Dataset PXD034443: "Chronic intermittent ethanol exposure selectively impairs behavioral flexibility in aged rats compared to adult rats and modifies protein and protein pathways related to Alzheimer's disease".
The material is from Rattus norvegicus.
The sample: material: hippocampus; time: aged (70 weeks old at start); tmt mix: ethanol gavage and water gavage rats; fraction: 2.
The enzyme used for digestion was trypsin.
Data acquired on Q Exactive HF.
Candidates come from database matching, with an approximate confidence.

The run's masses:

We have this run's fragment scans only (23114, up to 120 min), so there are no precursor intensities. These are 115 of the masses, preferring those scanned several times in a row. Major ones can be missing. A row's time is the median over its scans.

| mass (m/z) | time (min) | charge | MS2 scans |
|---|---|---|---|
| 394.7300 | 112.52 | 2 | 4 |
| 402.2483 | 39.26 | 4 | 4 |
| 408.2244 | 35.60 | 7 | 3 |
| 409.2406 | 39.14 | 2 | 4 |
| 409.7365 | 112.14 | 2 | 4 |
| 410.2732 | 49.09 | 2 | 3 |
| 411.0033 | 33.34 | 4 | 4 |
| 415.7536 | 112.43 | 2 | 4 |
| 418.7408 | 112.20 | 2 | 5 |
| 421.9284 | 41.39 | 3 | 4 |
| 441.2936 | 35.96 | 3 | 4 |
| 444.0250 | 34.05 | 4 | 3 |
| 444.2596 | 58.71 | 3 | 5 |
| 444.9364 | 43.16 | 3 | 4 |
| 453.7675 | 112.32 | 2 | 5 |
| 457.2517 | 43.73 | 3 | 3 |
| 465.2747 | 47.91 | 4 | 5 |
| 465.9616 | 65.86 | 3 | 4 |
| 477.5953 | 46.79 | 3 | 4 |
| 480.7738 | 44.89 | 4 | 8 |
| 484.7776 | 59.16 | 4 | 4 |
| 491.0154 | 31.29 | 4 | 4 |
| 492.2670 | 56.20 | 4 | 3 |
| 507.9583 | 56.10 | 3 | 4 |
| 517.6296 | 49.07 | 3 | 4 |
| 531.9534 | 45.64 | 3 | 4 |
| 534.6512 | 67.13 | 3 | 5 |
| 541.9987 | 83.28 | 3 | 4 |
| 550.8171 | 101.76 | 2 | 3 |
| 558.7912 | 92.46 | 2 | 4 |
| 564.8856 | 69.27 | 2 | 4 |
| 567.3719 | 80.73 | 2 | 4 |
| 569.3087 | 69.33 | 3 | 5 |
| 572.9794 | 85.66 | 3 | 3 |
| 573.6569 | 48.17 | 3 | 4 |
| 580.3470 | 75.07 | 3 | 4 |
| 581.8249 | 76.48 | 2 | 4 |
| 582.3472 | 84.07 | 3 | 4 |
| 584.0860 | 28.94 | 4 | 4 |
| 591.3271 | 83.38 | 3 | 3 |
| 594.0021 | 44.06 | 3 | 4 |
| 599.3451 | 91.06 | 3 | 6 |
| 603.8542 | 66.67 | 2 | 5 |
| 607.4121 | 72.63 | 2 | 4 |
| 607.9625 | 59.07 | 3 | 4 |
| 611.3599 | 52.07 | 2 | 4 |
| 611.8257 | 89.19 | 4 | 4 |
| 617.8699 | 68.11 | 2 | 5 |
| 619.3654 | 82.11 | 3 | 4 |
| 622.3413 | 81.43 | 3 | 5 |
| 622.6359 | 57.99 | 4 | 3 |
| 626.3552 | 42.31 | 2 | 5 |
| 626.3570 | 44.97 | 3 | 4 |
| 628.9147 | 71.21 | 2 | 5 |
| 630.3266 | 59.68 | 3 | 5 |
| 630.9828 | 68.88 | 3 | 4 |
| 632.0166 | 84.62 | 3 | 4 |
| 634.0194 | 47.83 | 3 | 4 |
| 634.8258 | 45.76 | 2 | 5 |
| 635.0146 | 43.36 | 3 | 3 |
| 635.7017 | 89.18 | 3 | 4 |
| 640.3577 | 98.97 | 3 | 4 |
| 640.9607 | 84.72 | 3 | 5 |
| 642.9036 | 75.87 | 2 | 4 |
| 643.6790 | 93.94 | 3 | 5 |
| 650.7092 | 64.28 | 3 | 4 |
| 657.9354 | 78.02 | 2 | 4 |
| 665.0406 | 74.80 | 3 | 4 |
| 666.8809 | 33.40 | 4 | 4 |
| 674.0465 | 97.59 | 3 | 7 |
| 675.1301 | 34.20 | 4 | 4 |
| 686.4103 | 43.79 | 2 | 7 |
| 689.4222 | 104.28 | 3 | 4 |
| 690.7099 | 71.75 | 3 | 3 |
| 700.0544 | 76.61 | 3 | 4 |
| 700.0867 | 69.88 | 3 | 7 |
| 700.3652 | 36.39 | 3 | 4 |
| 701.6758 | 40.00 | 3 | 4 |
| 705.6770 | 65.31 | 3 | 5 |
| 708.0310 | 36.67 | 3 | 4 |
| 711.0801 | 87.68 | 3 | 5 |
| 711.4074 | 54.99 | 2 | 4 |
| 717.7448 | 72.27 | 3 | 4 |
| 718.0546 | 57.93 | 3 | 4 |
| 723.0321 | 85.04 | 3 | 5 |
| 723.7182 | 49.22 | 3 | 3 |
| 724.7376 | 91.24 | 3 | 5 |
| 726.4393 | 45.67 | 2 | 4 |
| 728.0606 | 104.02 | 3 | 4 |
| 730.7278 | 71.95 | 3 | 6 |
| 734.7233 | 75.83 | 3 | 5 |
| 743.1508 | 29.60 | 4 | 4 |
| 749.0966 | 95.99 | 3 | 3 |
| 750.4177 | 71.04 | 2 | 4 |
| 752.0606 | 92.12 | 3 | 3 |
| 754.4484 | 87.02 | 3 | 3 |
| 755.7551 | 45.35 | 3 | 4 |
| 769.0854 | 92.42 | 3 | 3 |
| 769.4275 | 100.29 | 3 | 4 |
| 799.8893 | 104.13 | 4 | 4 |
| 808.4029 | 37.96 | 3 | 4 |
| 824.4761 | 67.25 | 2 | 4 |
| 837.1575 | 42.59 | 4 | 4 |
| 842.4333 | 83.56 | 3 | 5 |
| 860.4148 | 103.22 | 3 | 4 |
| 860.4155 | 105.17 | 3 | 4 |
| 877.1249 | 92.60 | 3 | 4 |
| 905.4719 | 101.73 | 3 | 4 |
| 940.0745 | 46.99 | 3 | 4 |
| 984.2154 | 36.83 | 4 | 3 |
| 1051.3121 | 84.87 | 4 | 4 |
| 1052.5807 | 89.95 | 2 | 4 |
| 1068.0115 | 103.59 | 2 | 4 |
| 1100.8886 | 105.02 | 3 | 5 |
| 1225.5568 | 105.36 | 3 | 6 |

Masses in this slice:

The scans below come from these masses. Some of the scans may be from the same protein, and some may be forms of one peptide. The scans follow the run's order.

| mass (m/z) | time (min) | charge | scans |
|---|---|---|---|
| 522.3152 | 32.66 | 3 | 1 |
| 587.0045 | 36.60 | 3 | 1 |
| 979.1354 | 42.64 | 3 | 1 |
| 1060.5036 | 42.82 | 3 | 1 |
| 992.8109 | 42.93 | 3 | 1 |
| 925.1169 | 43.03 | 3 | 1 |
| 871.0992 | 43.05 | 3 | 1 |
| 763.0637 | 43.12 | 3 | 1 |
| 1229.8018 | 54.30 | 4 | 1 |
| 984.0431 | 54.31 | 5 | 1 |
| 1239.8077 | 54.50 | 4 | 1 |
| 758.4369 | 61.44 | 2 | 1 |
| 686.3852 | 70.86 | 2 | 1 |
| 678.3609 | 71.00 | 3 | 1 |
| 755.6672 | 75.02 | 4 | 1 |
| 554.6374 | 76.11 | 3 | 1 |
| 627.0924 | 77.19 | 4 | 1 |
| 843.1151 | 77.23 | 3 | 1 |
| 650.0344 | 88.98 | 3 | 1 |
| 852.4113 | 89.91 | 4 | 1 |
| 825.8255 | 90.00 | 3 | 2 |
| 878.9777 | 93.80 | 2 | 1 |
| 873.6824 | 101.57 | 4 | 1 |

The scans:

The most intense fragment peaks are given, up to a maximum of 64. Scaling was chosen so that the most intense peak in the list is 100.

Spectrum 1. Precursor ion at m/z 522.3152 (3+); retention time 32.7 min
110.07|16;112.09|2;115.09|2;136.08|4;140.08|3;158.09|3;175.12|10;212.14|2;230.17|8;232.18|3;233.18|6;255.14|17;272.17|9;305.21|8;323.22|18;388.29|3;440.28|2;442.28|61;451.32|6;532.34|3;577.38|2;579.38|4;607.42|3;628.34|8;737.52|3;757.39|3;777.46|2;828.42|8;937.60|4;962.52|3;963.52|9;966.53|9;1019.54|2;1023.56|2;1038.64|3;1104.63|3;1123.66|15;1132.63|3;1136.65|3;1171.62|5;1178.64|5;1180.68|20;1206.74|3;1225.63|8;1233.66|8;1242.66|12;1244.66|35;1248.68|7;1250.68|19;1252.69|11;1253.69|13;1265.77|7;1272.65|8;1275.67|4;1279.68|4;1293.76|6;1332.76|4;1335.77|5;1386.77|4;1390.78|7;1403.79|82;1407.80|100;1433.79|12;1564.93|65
Peaks accounted for: y1 = 175.12; y2 = 272.17; y4 = 442.28; y6 = 628.34; y7 = 757.39; y8 = 828.42; b1 = 737.52; b3 = 937.60; b5 = 1123.66; b6 = 1180.68; b7 = 1293.76; y1-NH3 = 158.09; y2-NH3 = 255.14; a7 = 1265.77; precursor = 1564.93; imm. R-NH3 = 112.09; tag ion = 305.21
Candidate: (tmtpro)-K(tmtpro)AEADGIPR
P(correct): 0.99
Source protein: Mitochondrial translation release factor in rescue (Mtrfr, A6J104)

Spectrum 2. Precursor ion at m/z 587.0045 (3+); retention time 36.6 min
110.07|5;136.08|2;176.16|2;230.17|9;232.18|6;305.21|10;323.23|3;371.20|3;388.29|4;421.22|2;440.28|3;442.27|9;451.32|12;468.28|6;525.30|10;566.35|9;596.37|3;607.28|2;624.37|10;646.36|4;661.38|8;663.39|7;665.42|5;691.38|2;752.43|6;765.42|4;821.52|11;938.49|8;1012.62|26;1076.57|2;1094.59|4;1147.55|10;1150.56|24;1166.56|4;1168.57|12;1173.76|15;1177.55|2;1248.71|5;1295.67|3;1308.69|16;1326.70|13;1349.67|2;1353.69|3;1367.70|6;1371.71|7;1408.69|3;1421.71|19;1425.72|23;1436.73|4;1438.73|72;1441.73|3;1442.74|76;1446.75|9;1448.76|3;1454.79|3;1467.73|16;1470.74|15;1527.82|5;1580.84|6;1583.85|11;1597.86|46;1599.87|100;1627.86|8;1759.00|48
Peaks accounted for: y1 = 451.32; y2 = 566.35; y3 = 665.42; y4 = 821.52; y9^2 = 646.36; b1 = 468.28; b2 = 525.30; b3 = 624.37; b4 = 752.43; b6 = 938.49; b7 = 1094.59; b9 = 1308.69; a1 = 440.28; a3 = 596.37; precursor = 1759.00; imm. Y = 136.08; tag ion = 305.21
Candidate: (tmtpro)-YGVQADRVDK(tmtpro)
P(correct): 0.90
Source protein: Src substrate cortactin (Cttn, Q66HL2)

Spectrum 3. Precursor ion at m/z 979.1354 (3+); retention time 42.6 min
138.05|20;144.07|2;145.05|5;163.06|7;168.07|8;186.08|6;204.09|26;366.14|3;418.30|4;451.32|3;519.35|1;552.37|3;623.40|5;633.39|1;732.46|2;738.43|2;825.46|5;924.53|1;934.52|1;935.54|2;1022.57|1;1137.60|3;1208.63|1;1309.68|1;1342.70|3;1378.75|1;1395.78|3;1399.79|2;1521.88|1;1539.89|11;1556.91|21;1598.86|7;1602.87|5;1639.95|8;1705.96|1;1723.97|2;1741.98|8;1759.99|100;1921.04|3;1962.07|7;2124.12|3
Peaks accounted for: y1 = 451.32; y2 = 552.37; y3 = 623.40; y4 = 738.43; y5 = 825.46; y6 = 924.53; b1 = 418.30; b2 = 519.35; b3 = 633.39; b4 = 732.46; b6 = 934.52; HexNAc fragment = 138.05; HexNAc fragment = 144.07; HexNAc-2H2O = 168.07; HexNAc-H2O = 186.08; HexNAc = 204.09; HexHexNAc = 366.14; Y0 = 1556.91; Y1 = 1759.99
Candidate: (tmtpro)-ITN(HexNAc2Hex6)VSDATK(tmtpro)
P(correct): 0.90
Source protein: Tyrosine-protein phosphatase non-receptor type substrate 1 (Sirpa, P97710)

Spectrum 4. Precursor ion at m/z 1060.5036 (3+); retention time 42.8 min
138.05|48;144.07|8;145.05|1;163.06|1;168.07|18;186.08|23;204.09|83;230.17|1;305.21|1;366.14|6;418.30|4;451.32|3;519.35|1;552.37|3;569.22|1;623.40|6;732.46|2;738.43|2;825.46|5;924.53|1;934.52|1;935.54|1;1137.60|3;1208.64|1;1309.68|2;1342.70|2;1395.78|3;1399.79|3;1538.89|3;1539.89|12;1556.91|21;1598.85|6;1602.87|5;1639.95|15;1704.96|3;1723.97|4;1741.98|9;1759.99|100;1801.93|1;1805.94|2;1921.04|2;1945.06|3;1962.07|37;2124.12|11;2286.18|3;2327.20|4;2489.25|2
Peaks accounted for: y1 = 451.32; y2 = 552.37; y3 = 623.40; y4 = 738.43; y5 = 825.46; y6 = 924.53; b1 = 418.30; b2 = 519.35; b4 = 732.46; b6 = 934.52; HexNAc fragment = 138.05; HexNAc fragment = 144.07; HexNAc-2H2O = 168.07; HexNAc-H2O = 186.08; HexNAc = 204.09; HexHexNAc = 366.14; Y0 = 1556.91; Y1 = 1759.99; tag ion = 305.21
Candidate: (tmtpro)-ITN(HexNAc4Hex5)VSDATK(tmtpro)
P(correct): 0.90
Source protein: Tyrosine-protein phosphatase non-receptor type substrate 1 (Sirpa, P97710)

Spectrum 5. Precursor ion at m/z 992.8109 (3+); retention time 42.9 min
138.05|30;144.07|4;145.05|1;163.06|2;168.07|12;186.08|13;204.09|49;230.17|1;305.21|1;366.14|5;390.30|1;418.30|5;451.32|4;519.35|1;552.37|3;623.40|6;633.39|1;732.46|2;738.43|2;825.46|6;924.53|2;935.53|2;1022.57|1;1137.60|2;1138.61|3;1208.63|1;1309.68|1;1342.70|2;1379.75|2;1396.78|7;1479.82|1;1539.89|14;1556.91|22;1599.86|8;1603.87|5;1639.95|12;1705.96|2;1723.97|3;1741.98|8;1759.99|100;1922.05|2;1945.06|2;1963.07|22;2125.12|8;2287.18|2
Peaks accounted for: y1 = 451.32; y2 = 552.37; y3 = 623.40; y4 = 738.43; y5 = 825.46; y6 = 924.53; b1 = 418.30; b2 = 519.35; b3 = 633.39; b4 = 732.46; a1 = 390.30; HexNAc fragment = 138.05; HexNAc fragment = 144.07; HexNAc-2H2O = 168.07; HexNAc-H2O = 186.08; HexNAc = 204.09; HexHexNAc = 366.14; Y0 = 1556.91; Y1 = 1759.99; Y2 = 1963.07; Y3 = 2125.12; Y4 = 2287.18; tag ion = 305.21
Candidate: (tmtpro)-ITN(HexNAc3Hex5)VSDATK(tmtpro)
P(correct): 0.90
Source protein: Tyrosine-protein phosphatase non-receptor type substrate 1 (Sirpa, P97710)

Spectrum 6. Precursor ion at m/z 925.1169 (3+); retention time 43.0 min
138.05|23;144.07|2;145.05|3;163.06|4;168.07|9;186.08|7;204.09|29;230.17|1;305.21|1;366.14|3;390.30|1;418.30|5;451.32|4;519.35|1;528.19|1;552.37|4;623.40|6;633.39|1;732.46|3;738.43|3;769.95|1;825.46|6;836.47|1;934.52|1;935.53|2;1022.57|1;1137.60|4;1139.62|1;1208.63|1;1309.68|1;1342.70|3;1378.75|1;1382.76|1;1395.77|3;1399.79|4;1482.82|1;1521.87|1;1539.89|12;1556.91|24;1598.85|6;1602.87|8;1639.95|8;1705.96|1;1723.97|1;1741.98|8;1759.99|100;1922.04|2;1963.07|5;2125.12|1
Peaks accounted for: y1 = 451.32; y2 = 552.37; y3 = 623.40; y4 = 738.43; y5 = 825.46; y8 = 1139.62; b1 = 418.30; b2 = 519.35; b3 = 633.39; b4 = 732.46; b6 = 934.52; a1 = 390.30; HexNAc fragment = 138.05; HexNAc fragment = 144.07; HexNAc-2H2O = 168.07; HexNAc-H2O = 186.08; HexNAc = 204.09; HexHexNAc = 366.14; Hex2HexNAc = 528.19; Y0 = 1556.91; Y1 = 1759.99; Y2 = 1963.07; Y3 = 2125.12; tag ion = 305.21
Candidate: (tmtpro)-ITN(HexNAc2Hex5)VSDATK(tmtpro)
P(correct): 0.90
Source protein: Tyrosine-protein phosphatase non-receptor type substrate 1 (Sirpa, P97710)

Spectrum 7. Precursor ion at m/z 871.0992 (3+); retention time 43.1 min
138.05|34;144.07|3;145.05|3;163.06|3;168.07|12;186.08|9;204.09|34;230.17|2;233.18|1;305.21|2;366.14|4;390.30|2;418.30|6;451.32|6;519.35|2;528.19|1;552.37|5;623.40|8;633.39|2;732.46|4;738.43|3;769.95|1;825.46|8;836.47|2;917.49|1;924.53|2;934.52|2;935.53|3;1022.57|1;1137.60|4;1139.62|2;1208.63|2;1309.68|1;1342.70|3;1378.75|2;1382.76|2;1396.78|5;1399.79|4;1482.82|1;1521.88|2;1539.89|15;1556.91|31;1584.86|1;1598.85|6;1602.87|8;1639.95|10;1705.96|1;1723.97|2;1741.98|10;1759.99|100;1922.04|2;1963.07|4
Peaks accounted for: y1 = 451.32; y2 = 552.37; y3 = 623.40; y4 = 738.43; y5 = 825.46; y6 = 924.53; y8 = 1139.62; b1 = 418.30; b2 = 519.35; b3 = 633.39; b4 = 732.46; b6 = 934.52; b6-NH3 = 917.49; a1 = 390.30; HexNAc fragment = 138.05; HexNAc fragment = 144.07; HexNAc-2H2O = 168.07; HexNAc-H2O = 186.08; HexNAc = 204.09; HexHexNAc = 366.14; Hex2HexNAc = 528.19; Y0 = 1556.91; Y1 = 1759.99; Y2 = 1963.07; tag ion = 305.21
Candidate: (tmtpro)-ITN(HexNAc2Hex4)VSDATK(tmtpro)
P(correct): 0.90
Source protein: Tyrosine-protein phosphatase non-receptor type substrate 1 (Sirpa, P97710)

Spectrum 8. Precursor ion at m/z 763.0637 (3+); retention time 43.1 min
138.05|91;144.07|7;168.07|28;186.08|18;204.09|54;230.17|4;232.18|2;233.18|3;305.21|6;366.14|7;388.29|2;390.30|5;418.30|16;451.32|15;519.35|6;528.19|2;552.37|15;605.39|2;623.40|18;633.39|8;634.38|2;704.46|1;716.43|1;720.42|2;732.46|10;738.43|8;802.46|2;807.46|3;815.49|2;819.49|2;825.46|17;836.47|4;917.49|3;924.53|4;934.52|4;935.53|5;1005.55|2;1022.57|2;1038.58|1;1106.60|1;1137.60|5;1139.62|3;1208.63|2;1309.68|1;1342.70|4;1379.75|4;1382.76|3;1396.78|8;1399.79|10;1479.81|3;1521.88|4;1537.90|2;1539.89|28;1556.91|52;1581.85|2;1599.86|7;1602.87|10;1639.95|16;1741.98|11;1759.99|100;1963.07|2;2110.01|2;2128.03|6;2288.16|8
Peaks accounted for: y1 = 451.32; y2 = 552.37; y3 = 623.40; y4 = 738.43; y5 = 825.46; y6 = 924.53; y7 = 1038.58; y8 = 1139.62; b1 = 418.30; b2 = 519.35; b3 = 633.39; b4 = 732.46; b5 = 819.49; b6 = 934.52; b7 = 1005.55; b8 = 1106.60; y4-H2O = 720.42; y5-H2O = 807.46; b5-NH3 = 802.46; b6-NH3 = 917.49; a1 = 390.30; a3 = 605.39; a4 = 704.46; HexNAc fragment = 138.05; HexNAc fragment = 144.07; HexNAc-2H2O = 168.07; HexNAc-H2O = 186.08; HexNAc = 204.09; HexHexNAc = 366.14; Hex2HexNAc = 528.19; Y0 = 1556.91; Y1 = 1759.99; Y2 = 1963.07; tag ion = 305.21
Candidate: (tmtpro)-ITN(HexNAc2Hex2)VSDATK(tmtpro)
P(correct): 0.90
Source protein: Tyrosine-protein phosphatase non-receptor type substrate 1 (Sirpa, P97710)

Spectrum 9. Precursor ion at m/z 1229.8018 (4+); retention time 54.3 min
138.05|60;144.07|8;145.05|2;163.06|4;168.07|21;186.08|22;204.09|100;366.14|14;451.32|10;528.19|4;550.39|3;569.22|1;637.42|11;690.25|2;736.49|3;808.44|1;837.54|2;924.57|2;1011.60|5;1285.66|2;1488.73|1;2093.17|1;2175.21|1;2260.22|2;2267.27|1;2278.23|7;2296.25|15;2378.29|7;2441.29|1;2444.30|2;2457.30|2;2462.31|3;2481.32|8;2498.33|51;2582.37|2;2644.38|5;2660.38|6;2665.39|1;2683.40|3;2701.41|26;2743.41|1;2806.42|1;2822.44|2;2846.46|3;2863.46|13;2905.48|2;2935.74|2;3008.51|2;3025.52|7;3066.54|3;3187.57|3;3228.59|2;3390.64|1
Peaks accounted for: y1 = 451.32; y2 = 550.39; y3 = 637.42; y4 = 736.49; y5 = 837.54; y6 = 924.57; y7 = 1011.60; HexNAc fragment = 138.05; HexNAc fragment = 144.07; HexNAc-2H2O = 168.07; HexNAc-H2O = 186.08; HexNAc = 204.09; HexHexNAc = 366.14; Hex2HexNAc = 528.19; Y0 = 2093.17; Y1 = 2296.25
Candidate: (tmtpro)-SNVSYNISSTVSVK(tmtpro) plus an N-glycan near 2823 Da; its composition is open
P(correct): 0.90
Source protein: Tyrosine-protein phosphatase non-receptor type substrate 1 (Sirpa, P97710)

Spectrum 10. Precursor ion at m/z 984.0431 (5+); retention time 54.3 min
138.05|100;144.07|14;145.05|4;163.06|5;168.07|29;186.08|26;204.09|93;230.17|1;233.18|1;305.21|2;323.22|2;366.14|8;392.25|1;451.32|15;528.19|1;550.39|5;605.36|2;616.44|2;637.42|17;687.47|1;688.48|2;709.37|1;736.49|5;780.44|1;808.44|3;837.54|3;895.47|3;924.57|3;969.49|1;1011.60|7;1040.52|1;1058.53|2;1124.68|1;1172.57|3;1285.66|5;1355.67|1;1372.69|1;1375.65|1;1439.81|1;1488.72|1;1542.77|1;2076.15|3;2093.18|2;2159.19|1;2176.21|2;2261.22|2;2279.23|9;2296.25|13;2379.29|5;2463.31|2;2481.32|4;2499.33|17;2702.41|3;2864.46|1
Peaks accounted for: y1 = 451.32; y2 = 550.39; y3 = 637.42; y4 = 736.49; y5 = 837.54; y6 = 924.57; y7 = 1011.60; y8 = 1124.68; b1 = 392.25; b3 = 605.36; b6 = 969.49; HexNAc fragment = 138.05; HexNAc fragment = 144.07; HexNAc-2H2O = 168.07; HexNAc-H2O = 186.08; HexNAc = 204.09; HexHexNAc = 366.14; Hex2HexNAc = 528.19; Y0 = 2093.18; Y1 = 2296.25; Y2 = 2499.33; tag ion = 305.21
Candidate: (tmtpro)-SNVSYNISSTVSVK(tmtpro) plus an N-glycan near 2823 Da; its composition is open
P(correct): 0.90
Source protein: Tyrosine-protein phosphatase non-receptor type substrate 1 (Sirpa, P97710)

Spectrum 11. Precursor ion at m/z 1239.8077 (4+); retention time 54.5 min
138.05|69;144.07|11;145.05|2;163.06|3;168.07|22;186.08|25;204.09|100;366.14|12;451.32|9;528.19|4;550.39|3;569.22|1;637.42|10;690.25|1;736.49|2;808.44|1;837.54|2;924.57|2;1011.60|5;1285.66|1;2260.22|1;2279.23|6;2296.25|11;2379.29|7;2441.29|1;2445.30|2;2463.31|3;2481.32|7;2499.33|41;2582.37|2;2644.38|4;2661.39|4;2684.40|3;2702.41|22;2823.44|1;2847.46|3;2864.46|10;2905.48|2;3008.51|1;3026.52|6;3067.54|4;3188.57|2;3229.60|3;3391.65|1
Peaks accounted for: y1 = 451.32; y2 = 550.39; y3 = 637.42; y4 = 736.49; y5 = 837.54; y6 = 924.57; y7 = 1011.60; HexNAc fragment = 138.05; HexNAc fragment = 144.07; HexNAc-2H2O = 168.07; HexNAc-H2O = 186.08; HexNAc = 204.09; HexHexNAc = 366.14; Hex2HexNAc = 528.19; Y1 = 2296.25; Y2 = 2499.33; Y3 = 2661.39; Y4 = 2823.44
Candidate: (tmtpro)-SNVSYNISSTVSVK(tmtpro), glycosylated (about 2862 Da of glycan, composition uncertain), taking the precursor as the M+1 isotope peak
P(correct): 0.90
Source protein: Tyrosine-protein phosphatase non-receptor type substrate 1 (Sirpa, P97710)

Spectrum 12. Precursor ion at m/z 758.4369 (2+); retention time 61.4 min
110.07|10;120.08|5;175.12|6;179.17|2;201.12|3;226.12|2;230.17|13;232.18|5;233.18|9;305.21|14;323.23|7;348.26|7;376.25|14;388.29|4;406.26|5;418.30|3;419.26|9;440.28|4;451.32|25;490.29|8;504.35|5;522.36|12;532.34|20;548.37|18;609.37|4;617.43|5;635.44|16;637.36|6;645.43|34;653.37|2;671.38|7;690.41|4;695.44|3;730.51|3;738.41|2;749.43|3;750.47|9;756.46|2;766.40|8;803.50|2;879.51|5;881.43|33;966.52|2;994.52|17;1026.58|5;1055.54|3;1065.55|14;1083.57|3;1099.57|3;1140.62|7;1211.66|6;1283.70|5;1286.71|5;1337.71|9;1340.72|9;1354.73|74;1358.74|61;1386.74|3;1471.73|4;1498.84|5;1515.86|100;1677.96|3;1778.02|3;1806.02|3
Peaks accounted for: y1 = 451.32; y2 = 522.36; y3 = 635.44; y4 = 750.47; y5 = 879.51; y6 = 1026.58; y7 = 1140.62; b1 = 376.25; b2 = 490.29; b3 = 637.36; b4 = 766.40; b5 = 881.43; b6 = 994.52; b7 = 1065.55; y2-H2O = 504.35; y3-H2O = 617.43; a1 = 348.26; a3 = 609.37; a4 = 738.41; a6 = 966.52; precursor-H2O^2 = 749.43; precursor = 1515.86; imm. F = 120.08; tag ion = 305.21
Candidate: (tmtpro)-ANFEN(deam)LAK(tmtpro)
P(correct): 0.99
Source protein: Src substrate cortactin (Cttn, Q66HL2)

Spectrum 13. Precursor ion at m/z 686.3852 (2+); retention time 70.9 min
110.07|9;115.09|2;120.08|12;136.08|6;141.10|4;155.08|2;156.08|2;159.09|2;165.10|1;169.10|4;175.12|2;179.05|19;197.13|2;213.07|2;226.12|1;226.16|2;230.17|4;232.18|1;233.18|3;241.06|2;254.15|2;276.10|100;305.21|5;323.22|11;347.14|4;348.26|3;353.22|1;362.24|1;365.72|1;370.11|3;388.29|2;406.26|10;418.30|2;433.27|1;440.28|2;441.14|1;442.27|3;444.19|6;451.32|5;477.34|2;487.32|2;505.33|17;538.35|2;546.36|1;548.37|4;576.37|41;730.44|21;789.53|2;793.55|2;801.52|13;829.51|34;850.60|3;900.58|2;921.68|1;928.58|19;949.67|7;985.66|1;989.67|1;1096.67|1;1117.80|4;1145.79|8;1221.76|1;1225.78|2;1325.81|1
Peaks accounted for: y1 = 179.05; y2 = 276.10; y3 = 347.14; y4 = 444.19; b1 = 406.26; b2 = 505.33; b3 = 576.37; b5 = 730.44; b6 = 829.51; b7 = 928.58; b9 = 1096.67; b2-H2O = 487.32; a2 = 477.34; a3 = 548.37; a6 = 801.52; a7 = 900.58; int AP-CO = 141.10; int PG = 155.08; int AP = 169.10; int VP = 197.13; int APG = 226.12; int PGV = 254.15; int PGVV = 353.22; tag ion = 305.21
Candidate: (tmtpro)-TVAPGVVPAPC(cam)
P(correct): 0.99
Source protein: Copine-7 (Cpne7, H1UBN0)

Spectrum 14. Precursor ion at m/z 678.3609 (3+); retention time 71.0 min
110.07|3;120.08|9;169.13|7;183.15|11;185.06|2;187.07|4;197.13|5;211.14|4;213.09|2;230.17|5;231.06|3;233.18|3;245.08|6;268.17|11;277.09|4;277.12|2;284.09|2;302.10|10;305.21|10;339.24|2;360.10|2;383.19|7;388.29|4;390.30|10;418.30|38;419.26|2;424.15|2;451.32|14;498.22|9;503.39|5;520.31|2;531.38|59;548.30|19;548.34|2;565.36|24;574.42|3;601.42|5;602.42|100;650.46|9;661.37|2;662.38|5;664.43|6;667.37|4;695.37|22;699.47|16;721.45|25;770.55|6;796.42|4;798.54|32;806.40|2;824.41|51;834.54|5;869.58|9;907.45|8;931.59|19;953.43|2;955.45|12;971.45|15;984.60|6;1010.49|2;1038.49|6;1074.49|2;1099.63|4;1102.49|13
Peaks accounted for: y1 = 451.32; y2 = 565.36; y3 = 664.43; y4 = 721.45; y5 = 834.54; y6 = 931.59; b2 = 419.26; b3 = 548.30; b4 = 695.37; b5 = 824.41; b6 = 971.45; b7 = 1102.49; y2-NH3 = 548.34; b5-H2O = 806.40; b6-CH4SO = 907.45; b6-H2O = 953.43; b7-CH4SO = 1038.49; a3 = 520.31; a4 = 667.37; a5 = 796.42; a7 = 1074.49; int PLG = 268.17; int FEM(ox) = 424.15; imm. F = 120.08; tag ion = 305.21
Candidate: (tmtpro)-GGEFEM(ox)MPLGVNK(tmtpro)
P(correct): 0.90
Close rivals: (tmtpro)-GGEFEMM(ox)PLGVNK(tmtpro) [0.10]
Localization is not certain.
Source protein: Murinoglobulin-1 (Mug1, Q03626)

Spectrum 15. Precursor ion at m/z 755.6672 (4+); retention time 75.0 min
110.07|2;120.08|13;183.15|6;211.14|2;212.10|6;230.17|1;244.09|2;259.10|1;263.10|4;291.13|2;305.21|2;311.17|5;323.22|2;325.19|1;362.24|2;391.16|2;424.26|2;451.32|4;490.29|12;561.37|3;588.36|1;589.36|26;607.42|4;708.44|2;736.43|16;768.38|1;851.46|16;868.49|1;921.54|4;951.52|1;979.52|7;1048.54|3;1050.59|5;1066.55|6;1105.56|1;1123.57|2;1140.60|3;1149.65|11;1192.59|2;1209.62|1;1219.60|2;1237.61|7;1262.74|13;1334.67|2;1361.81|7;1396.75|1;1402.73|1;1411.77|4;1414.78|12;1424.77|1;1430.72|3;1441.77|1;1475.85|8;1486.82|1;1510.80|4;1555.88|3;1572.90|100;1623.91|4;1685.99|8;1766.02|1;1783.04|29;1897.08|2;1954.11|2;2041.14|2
Peaks accounted for: y1 = 451.32; y2 = 607.42; y5 = 921.54; y6 = 1050.59; y7 = 1149.65; y8 = 1262.74; y9 = 1361.81; y10 = 1475.85; y11 = 1572.90; y12 = 1685.99; y13 = 1783.04; y14 = 1897.08; y15 = 1954.11; y16 = 2041.14; b1 = 362.24; b2 = 490.29; b3 = 589.36; b4 = 736.43; b5 = 851.46; b6 = 979.52; b7 = 1066.55; b8 = 1123.57; b9 = 1237.61; b10 = 1334.67; y11-NH3 = 1555.88; y13-NH3 = 1766.02; b7-H2O = 1048.54; b8-H2O = 1105.56; b9-H2O = 1219.60; b11-NH3 = 1430.72; a3 = 561.37; a4 = 708.44; a6 = 951.52; a9 = 1209.62; int PL-CO = 183.15; int PL = 211.14; int NP = 212.10; int DQ = 244.09; int SGN = 259.10; int FD = 263.10; int PNV = 311.17; int NPL = 325.19; int FDQ = 391.16; int LPNV = 424.26; imm. F = 120.08; tag ion = 305.21
Candidate: (tmtpro)-GQVFDQSGNPLPNVIVEAQDRK(tmtpro)
P(correct): 0.99
Source protein: Carboxypeptidase M (Cpm, A6IGT0)

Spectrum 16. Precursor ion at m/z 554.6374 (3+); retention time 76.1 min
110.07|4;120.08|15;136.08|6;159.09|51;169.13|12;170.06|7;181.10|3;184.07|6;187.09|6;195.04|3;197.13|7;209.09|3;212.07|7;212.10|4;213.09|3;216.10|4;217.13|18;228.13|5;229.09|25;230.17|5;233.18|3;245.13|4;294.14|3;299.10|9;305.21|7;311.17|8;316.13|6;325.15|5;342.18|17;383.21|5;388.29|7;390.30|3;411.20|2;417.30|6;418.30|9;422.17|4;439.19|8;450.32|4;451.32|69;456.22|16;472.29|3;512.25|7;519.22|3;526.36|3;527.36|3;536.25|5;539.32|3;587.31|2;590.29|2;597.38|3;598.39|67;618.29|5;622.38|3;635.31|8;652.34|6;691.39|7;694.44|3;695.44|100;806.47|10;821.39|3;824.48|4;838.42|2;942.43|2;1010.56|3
Peaks accounted for: y1 = 451.32; y2 = 598.39; y3 = 695.44; y4 = 824.48; y5 = 1010.56; b2 = 229.09; b3 = 342.18; b4 = 456.22; b6 = 652.34; b7 = 838.42; y4-H2O = 806.47; b2-NH3 = 212.07; b3-NH3 = 325.15; b4-NH3 = 439.19; b5-NH3 = 536.25; b6-NH3 = 635.31; b7-NH3 = 821.39; int PV-CO = 169.13; int PV = 197.13; int NP = 212.10; int PF-CO = 217.13; int NL = 228.13; int PF = 245.13; int NPV = 311.17; int WE = 316.13; int PVW = 383.21; int PVWE = 512.25; imm. F = 120.08; imm. W = 159.09; tag ion = 305.21
Candidate: NNLNPVWEPFK(tmtpro)
P(correct): 0.99
Source protein: Copine-7 (Cpne7, H1UBN0)

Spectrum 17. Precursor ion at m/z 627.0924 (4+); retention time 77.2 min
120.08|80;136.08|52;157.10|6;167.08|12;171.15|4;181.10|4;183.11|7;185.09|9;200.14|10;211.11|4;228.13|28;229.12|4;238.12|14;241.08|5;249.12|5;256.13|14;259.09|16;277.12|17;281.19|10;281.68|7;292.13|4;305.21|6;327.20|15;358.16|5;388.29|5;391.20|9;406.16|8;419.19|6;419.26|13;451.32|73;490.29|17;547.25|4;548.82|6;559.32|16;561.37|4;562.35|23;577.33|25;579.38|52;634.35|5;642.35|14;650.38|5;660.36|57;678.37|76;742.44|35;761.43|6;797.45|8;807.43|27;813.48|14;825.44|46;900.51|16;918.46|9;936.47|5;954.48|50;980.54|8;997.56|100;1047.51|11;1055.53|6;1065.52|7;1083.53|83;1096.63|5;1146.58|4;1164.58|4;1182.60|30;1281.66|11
Peaks accounted for: y1 = 451.32; y2 = 579.38; y3 = 742.44; y4 = 813.48; y5 = 900.51; y6 = 997.56; y7 = 1096.63; y7^2 = 548.82; b1 = 419.26; b2 = 490.29; b3 = 577.33; b4 = 678.37; b5 = 825.44; b6 = 954.48; b7 = 1083.53; b8 = 1182.60; b9 = 1281.66; y2-H2O = 561.37; y2-NH3 = 562.35; y2-NH3^2 = 281.68; y6-NH3 = 980.54; b3-H2O = 559.32; b4-H2O = 660.36; b5-H2O = 807.43; b6-H2O = 936.47; b7-H2O = 1065.52; b8-H2O = 1164.58; a4 = 650.38; a5 = 797.45; a7 = 1055.53; int PS-CO = 157.10; int PS-H2O = 167.08; int PS = 185.09; int VQ-CO = 200.14; int EV-H2O = 211.11; int VQ = 228.13; int EV = 229.12; int PSA-H2O = 238.12; int EE-H2O = 241.08; int TF = 249.12; int PSA = 256.13; int EE = 259.09; int FE = 277.12; int YQ = 292.13; int VVQ = 327.20; int EEV = 358.16; int FEE = 406.16; int PSAY = 419.19; int PSAYQ = 547.25; imm. F = 120.08; imm. Y = 136.08; tag ion = 305.21
Candidate: (tmtpro)-NASTFEEVVQVPSAYQK(tmtpro)
P(correct): 0.99
Source protein: Src substrate cortactin (Cttn, Q66HL2)

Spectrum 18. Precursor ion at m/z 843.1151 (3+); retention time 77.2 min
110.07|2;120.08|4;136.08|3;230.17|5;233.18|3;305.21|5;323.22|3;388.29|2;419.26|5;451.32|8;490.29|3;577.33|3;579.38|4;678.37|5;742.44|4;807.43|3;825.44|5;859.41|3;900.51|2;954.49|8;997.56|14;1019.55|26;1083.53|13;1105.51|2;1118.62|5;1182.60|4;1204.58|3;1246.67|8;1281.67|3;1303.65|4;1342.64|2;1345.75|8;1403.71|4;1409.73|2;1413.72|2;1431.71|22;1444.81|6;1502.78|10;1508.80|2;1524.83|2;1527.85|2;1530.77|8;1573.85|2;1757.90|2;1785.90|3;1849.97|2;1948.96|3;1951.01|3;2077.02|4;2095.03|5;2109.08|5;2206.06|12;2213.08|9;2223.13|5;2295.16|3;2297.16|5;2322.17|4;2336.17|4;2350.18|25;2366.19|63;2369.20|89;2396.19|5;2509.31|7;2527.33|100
Peaks accounted for: none
Candidate: no reliable match

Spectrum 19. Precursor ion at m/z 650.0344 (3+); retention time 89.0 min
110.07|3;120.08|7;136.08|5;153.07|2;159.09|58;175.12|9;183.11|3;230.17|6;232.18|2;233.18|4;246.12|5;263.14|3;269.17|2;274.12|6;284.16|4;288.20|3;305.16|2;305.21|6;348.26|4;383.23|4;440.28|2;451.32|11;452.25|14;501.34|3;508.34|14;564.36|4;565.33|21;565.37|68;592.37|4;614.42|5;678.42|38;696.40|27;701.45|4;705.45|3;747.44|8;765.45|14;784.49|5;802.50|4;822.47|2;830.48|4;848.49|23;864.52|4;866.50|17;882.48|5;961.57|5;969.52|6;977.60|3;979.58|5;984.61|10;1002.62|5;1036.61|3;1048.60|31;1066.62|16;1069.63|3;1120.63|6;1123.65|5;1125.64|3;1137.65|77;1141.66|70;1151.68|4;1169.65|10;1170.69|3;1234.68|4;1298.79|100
Peaks accounted for: y1 = 451.32; y2 = 508.34; y3 = 565.37; y4 = 696.40; y5 = 882.48; y6 = 969.52; b1 = 452.25; b2 = 565.33; b3 = 678.42; b4 = 765.45; b5 = 866.50; b6 = 979.58; b7 = 1066.62; b2-CH4SO = 501.34; b3-CH4SO = 614.42; b4-CH4SO = 701.45; b4-H2O = 747.44; b5-CH4SO = 802.50; b5-H2O = 848.49; b6-H2O = 961.57; b7-CH4SO = 1002.62; b7-H2O = 1048.60; b8-H2O = 1234.68; int SW-CO = 246.12; int SW = 274.12; imm. W = 159.09; tag ion = 305.21
Candidate: (tmtpro)-M(ox)ILSTISWMGGK(tmtpro)
P(correct): 0.99
Source protein: Cell cycle control protein 50A (Tmem30a, Q6AY41)

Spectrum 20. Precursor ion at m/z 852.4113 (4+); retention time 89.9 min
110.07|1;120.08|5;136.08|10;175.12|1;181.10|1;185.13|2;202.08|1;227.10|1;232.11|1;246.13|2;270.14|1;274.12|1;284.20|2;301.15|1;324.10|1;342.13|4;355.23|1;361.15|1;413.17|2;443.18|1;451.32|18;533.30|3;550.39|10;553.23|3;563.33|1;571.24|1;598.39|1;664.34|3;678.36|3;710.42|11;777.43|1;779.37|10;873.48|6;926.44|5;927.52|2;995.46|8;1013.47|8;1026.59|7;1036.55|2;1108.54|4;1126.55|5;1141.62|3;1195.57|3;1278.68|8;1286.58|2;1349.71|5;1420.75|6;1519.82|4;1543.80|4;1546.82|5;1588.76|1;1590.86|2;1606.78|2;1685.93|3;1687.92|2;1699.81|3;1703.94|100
Peaks accounted for: y1 = 451.32; y2 = 550.39; y3 = 710.42; y4 = 873.48; y5 = 1036.55; y11 = 1606.78; b2 = 533.30; b3 = 664.34; b4 = 779.37; b5 = 926.44; b6 = 1013.47; b7 = 1126.55; b8 = 1286.58; b12 = 1699.81; y11-H2O = 1588.76; b6-H2O = 995.46; b7-H2O = 1108.54; int SNV = 301.15; int PED = 342.13; int SIC(cam) = 361.15; int PEDA = 413.17; int TPED = 443.18; int PEDAGT = 571.24; imm. F = 120.08; imm. Y = 136.08
Candidate: (tmtpro)-NNMDFSIC(cam)ISNVTPEDAGTYYC(cam)VK(tmtpro)
P(correct): 0.99
Source protein: Tyrosine-protein phosphatase non-receptor type substrate 1 (Sirpa, P97710)

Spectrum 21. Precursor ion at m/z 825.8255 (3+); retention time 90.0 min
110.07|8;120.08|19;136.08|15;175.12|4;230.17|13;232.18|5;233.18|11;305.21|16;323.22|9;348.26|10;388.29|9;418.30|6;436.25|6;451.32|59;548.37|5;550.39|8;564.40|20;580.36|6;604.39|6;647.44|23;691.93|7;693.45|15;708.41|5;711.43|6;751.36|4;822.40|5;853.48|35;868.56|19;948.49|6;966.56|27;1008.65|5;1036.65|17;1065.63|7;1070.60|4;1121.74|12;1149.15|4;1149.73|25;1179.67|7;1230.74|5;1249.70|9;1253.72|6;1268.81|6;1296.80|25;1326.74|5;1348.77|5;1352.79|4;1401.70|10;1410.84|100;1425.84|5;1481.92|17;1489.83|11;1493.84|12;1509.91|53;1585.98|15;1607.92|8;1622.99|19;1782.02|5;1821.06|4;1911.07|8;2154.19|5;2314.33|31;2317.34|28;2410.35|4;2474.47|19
Peaks accounted for: y1 = 451.32; y2 = 564.40; y3 = 693.45; y4 = 853.48; y5 = 966.56; y6 = 1065.63; y7 = 1179.67; y8 = 1326.74; y11 = 1607.92; b1 = 436.25; b2 = 868.56; b4 = 1036.65; b5 = 1149.73; b6 = 1296.80; b7 = 1410.84; b8 = 1509.91; b9 = 1622.99; y10-NH3 = 1493.84; a4 = 1008.65; a5 = 1121.74; a6 = 1268.81; a8 = 1481.92; imm. F = 120.08; tag ion = 305.21
Candidate: (tmtpro)-MK(tmtpro)PALFNVLC(cam)EIK(tmtpro)
P(correct): 0.99
Source protein: Pre-B-cell leukemia transcription factor 1 (Pbx1, A0A8I5ZR45)

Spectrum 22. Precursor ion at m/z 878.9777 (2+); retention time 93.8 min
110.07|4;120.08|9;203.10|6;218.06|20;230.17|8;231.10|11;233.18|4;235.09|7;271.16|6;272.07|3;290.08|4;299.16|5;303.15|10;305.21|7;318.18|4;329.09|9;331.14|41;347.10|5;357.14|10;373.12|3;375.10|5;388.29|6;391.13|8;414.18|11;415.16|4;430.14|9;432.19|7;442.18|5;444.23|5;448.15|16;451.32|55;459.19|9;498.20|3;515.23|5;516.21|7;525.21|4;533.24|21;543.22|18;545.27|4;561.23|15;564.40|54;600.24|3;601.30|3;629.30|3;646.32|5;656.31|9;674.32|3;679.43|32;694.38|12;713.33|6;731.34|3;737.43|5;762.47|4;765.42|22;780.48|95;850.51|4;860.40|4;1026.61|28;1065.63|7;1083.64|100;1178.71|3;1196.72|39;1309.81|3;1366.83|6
Peaks accounted for: y1 = 451.32; y2 = 564.40; y3 = 679.43; y4 = 780.48; y6 = 1026.61; y7 = 1083.64; y8 = 1196.72; y9 = 1309.81; y10 = 1366.83; b2 = 231.10; b3 = 391.13; b4 = 448.15; b5 = 561.23; b6 = 674.32; b7 = 731.34; y4-H2O = 762.47; y7-H2O = 1065.63; y8-H2O = 1178.71; b3-H2O = 373.12; b4-H2O = 430.14; b5-H2O = 543.22; b6-H2O = 656.31; b7-H2O = 713.33; b8-H2O = 860.40; a2 = 203.10; a5 = 533.24; a6 = 646.32; int C(cam)G = 218.06; int EC(cam)-H2O = 272.07; int EC(cam) = 290.08; int LGF = 318.18; int EC(cam)G-H2O = 329.09; int C(cam)GL = 331.14; int EC(cam)G = 347.10; int C(cam)GLL = 444.23; imm. F = 120.08; tag ion = 305.21
Candidate: TEC(cam)GLLGFVTDLK(tmtpro)
P(correct): 0.99
Source protein: Plasma membrane calcium-transporting ATPase 4 (Atp2b4, Q64542)

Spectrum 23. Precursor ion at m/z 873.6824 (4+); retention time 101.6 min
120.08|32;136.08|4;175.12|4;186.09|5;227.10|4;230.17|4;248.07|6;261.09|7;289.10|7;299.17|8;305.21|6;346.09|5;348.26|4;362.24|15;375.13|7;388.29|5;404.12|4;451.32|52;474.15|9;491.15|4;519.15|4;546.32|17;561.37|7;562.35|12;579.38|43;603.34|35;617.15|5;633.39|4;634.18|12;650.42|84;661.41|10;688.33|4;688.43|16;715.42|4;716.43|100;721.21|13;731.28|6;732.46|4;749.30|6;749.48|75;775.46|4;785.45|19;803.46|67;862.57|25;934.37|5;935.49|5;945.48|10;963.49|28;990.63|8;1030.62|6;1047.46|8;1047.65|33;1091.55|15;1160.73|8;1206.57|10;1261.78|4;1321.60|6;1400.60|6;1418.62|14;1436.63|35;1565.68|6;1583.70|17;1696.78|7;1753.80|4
Peaks accounted for: y1 = 451.32; y2 = 579.38; y3 = 650.42; y4 = 749.48; y5 = 862.57; y6 = 990.63; y7 = 1047.65; y8 = 1160.73; y9 = 1261.78; b1 = 362.24; b3 = 546.32; b4 = 603.34; b5 = 716.43; b6 = 803.46; b7 = 963.49; b8 = 1091.55; b9 = 1206.57; b10 = 1321.60; b11 = 1436.63; b12 = 1583.70; b13 = 1696.78; b14 = 1753.80; y2-H2O = 561.37; y2-NH3 = 562.35; y3-NH3 = 633.39; y4-NH3 = 732.46; y7-NH3 = 1030.62; b6-H2O = 785.45; b7-H2O = 945.48; b11-H2O = 1418.62; b12-H2O = 1565.68; a5 = 688.43; a6 = 775.46; a7 = 935.49; int GQ = 186.09; int SC(cam) = 248.07; int ME = 261.09; int C(cam)Q = 289.10; int LGQ = 299.17; int DDD = 346.09; int C(cam)QD = 404.12; int QDDD = 474.15; int SC(cam)QD = 491.15; int C(cam)QDD = 519.15; imm. F = 120.08; tag ion = 305.21
Candidate: (tmtpro)-GPSGLSC(cam)QDDDFLGGMEC(cam)TLGQIVAQK(tmtpro)
P(correct): 0.99
Source protein: Copine-7 (Cpne7, H1UBN0)

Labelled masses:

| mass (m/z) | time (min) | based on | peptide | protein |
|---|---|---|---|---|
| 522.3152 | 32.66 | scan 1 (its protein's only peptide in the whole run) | (tmtpro)-K(tmtpro)AEADGIPR | Mtrfr (rests on one peptide) |
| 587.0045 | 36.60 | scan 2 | (tmtpro)-YGVQADRVDK(tmtpro) | Cttn |
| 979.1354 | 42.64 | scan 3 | (tmtpro)-ITN(HexNAc2Hex6)VSDATK(tmtpro) | Sirpa |
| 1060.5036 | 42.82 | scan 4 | (tmtpro)-ITN(HexNAc4Hex5)VSDATK(tmtpro) | Sirpa |
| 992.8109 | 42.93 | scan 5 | (tmtpro)-ITN(HexNAc3Hex5)VSDATK(tmtpro) | Sirpa |
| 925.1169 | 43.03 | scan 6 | (tmtpro)-ITN(HexNAc2Hex5)VSDATK(tmtpro) | Sirpa |
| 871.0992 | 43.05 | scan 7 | (tmtpro)-ITN(HexNAc2Hex4)VSDATK(tmtpro) | Sirpa |
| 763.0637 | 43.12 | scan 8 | (tmtpro)-ITN(HexNAc2Hex2)VSDATK(tmtpro) | Sirpa |
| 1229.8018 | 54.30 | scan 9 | (tmtpro)-SNVSYNISSTVSVK(tmtpro), glycosylated (about 2823 Da of glycan, composition uncertain) | Sirpa |
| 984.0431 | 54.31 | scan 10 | (tmtpro)-SNVSYNISSTVSVK(tmtpro) carrying about 2823 Da of N-glycan of unsettled composition | Sirpa |
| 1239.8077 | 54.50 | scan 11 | (tmtpro)-SNVSYNISSTVSVK(tmtpro) with an N-glycan of about 2862 Da, composition not settled, taking the precursor as the M+1 isotope peak | Sirpa |
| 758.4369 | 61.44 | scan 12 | (tmtpro)-ANFEN(deam)LAK(tmtpro) | Cttn |
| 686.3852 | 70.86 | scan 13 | (tmtpro)-TVAPGVVPAPC(cam) | Cpne7 |
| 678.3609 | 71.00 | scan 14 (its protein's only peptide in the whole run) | (tmtpro)-GGEFEM(ox)MPLGVNK(tmtpro) (site uncertain) | Mug1 (rests on one peptide) |
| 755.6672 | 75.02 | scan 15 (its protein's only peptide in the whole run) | (tmtpro)-GQVFDQSGNPLPNVIVEAQDRK(tmtpro) | Cpm (rests on one peptide) |
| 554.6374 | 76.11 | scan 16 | NNLNPVWEPFK(tmtpro) | Cpne7 |
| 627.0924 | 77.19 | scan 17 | (tmtpro)-NASTFEEVVQVPSAYQK(tmtpro) | Cttn |
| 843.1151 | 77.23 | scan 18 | unknown | - |
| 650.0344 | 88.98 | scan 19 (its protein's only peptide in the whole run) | (tmtpro)-M(ox)ILSTISWMGGK(tmtpro) | Tmem30a (rests on one peptide) |
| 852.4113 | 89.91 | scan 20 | (tmtpro)-NNMDFSIC(cam)ISNVTPEDAGTYYC(cam)VK(tmtpro) | Sirpa |
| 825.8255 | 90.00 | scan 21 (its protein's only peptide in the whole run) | (tmtpro)-MK(tmtpro)PALFNVLC(cam)EIK(tmtpro) | Pbx1 (rests on one peptide) |
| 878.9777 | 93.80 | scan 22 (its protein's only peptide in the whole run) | TEC(cam)GLLGFVTDLK(tmtpro) | Atp2b4 (rests on one peptide) |
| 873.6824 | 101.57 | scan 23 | (tmtpro)-GPSGLSC(cam)QDDDFLGGMEC(cam)TLGQIVAQK(tmtpro) | Cpne7 |

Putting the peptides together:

- Scans 2, 12 and 17: 3 peptides of Src substrate cortactin (Cttn, Q66HL2). These scans cover residues 162-171, 283-299 and 315-322 of its 509 residues.
- Scans 3, 4, 5, 6, 7, 8, 9, 10, 11 and 20: 3 peptides of Tyrosine-protein phosphatase non-receptor type substrate 1 (Sirpa, P97710). These scans cover residues 91-99, 101-124 and 204-217 of its 509 residues.
- Scans 13, 16 and 23: 3 peptides of Copine-7 (Cpne7, H1UBN0). These scans cover residues 8-18, 96-122 and 199-209 of its 556 residues.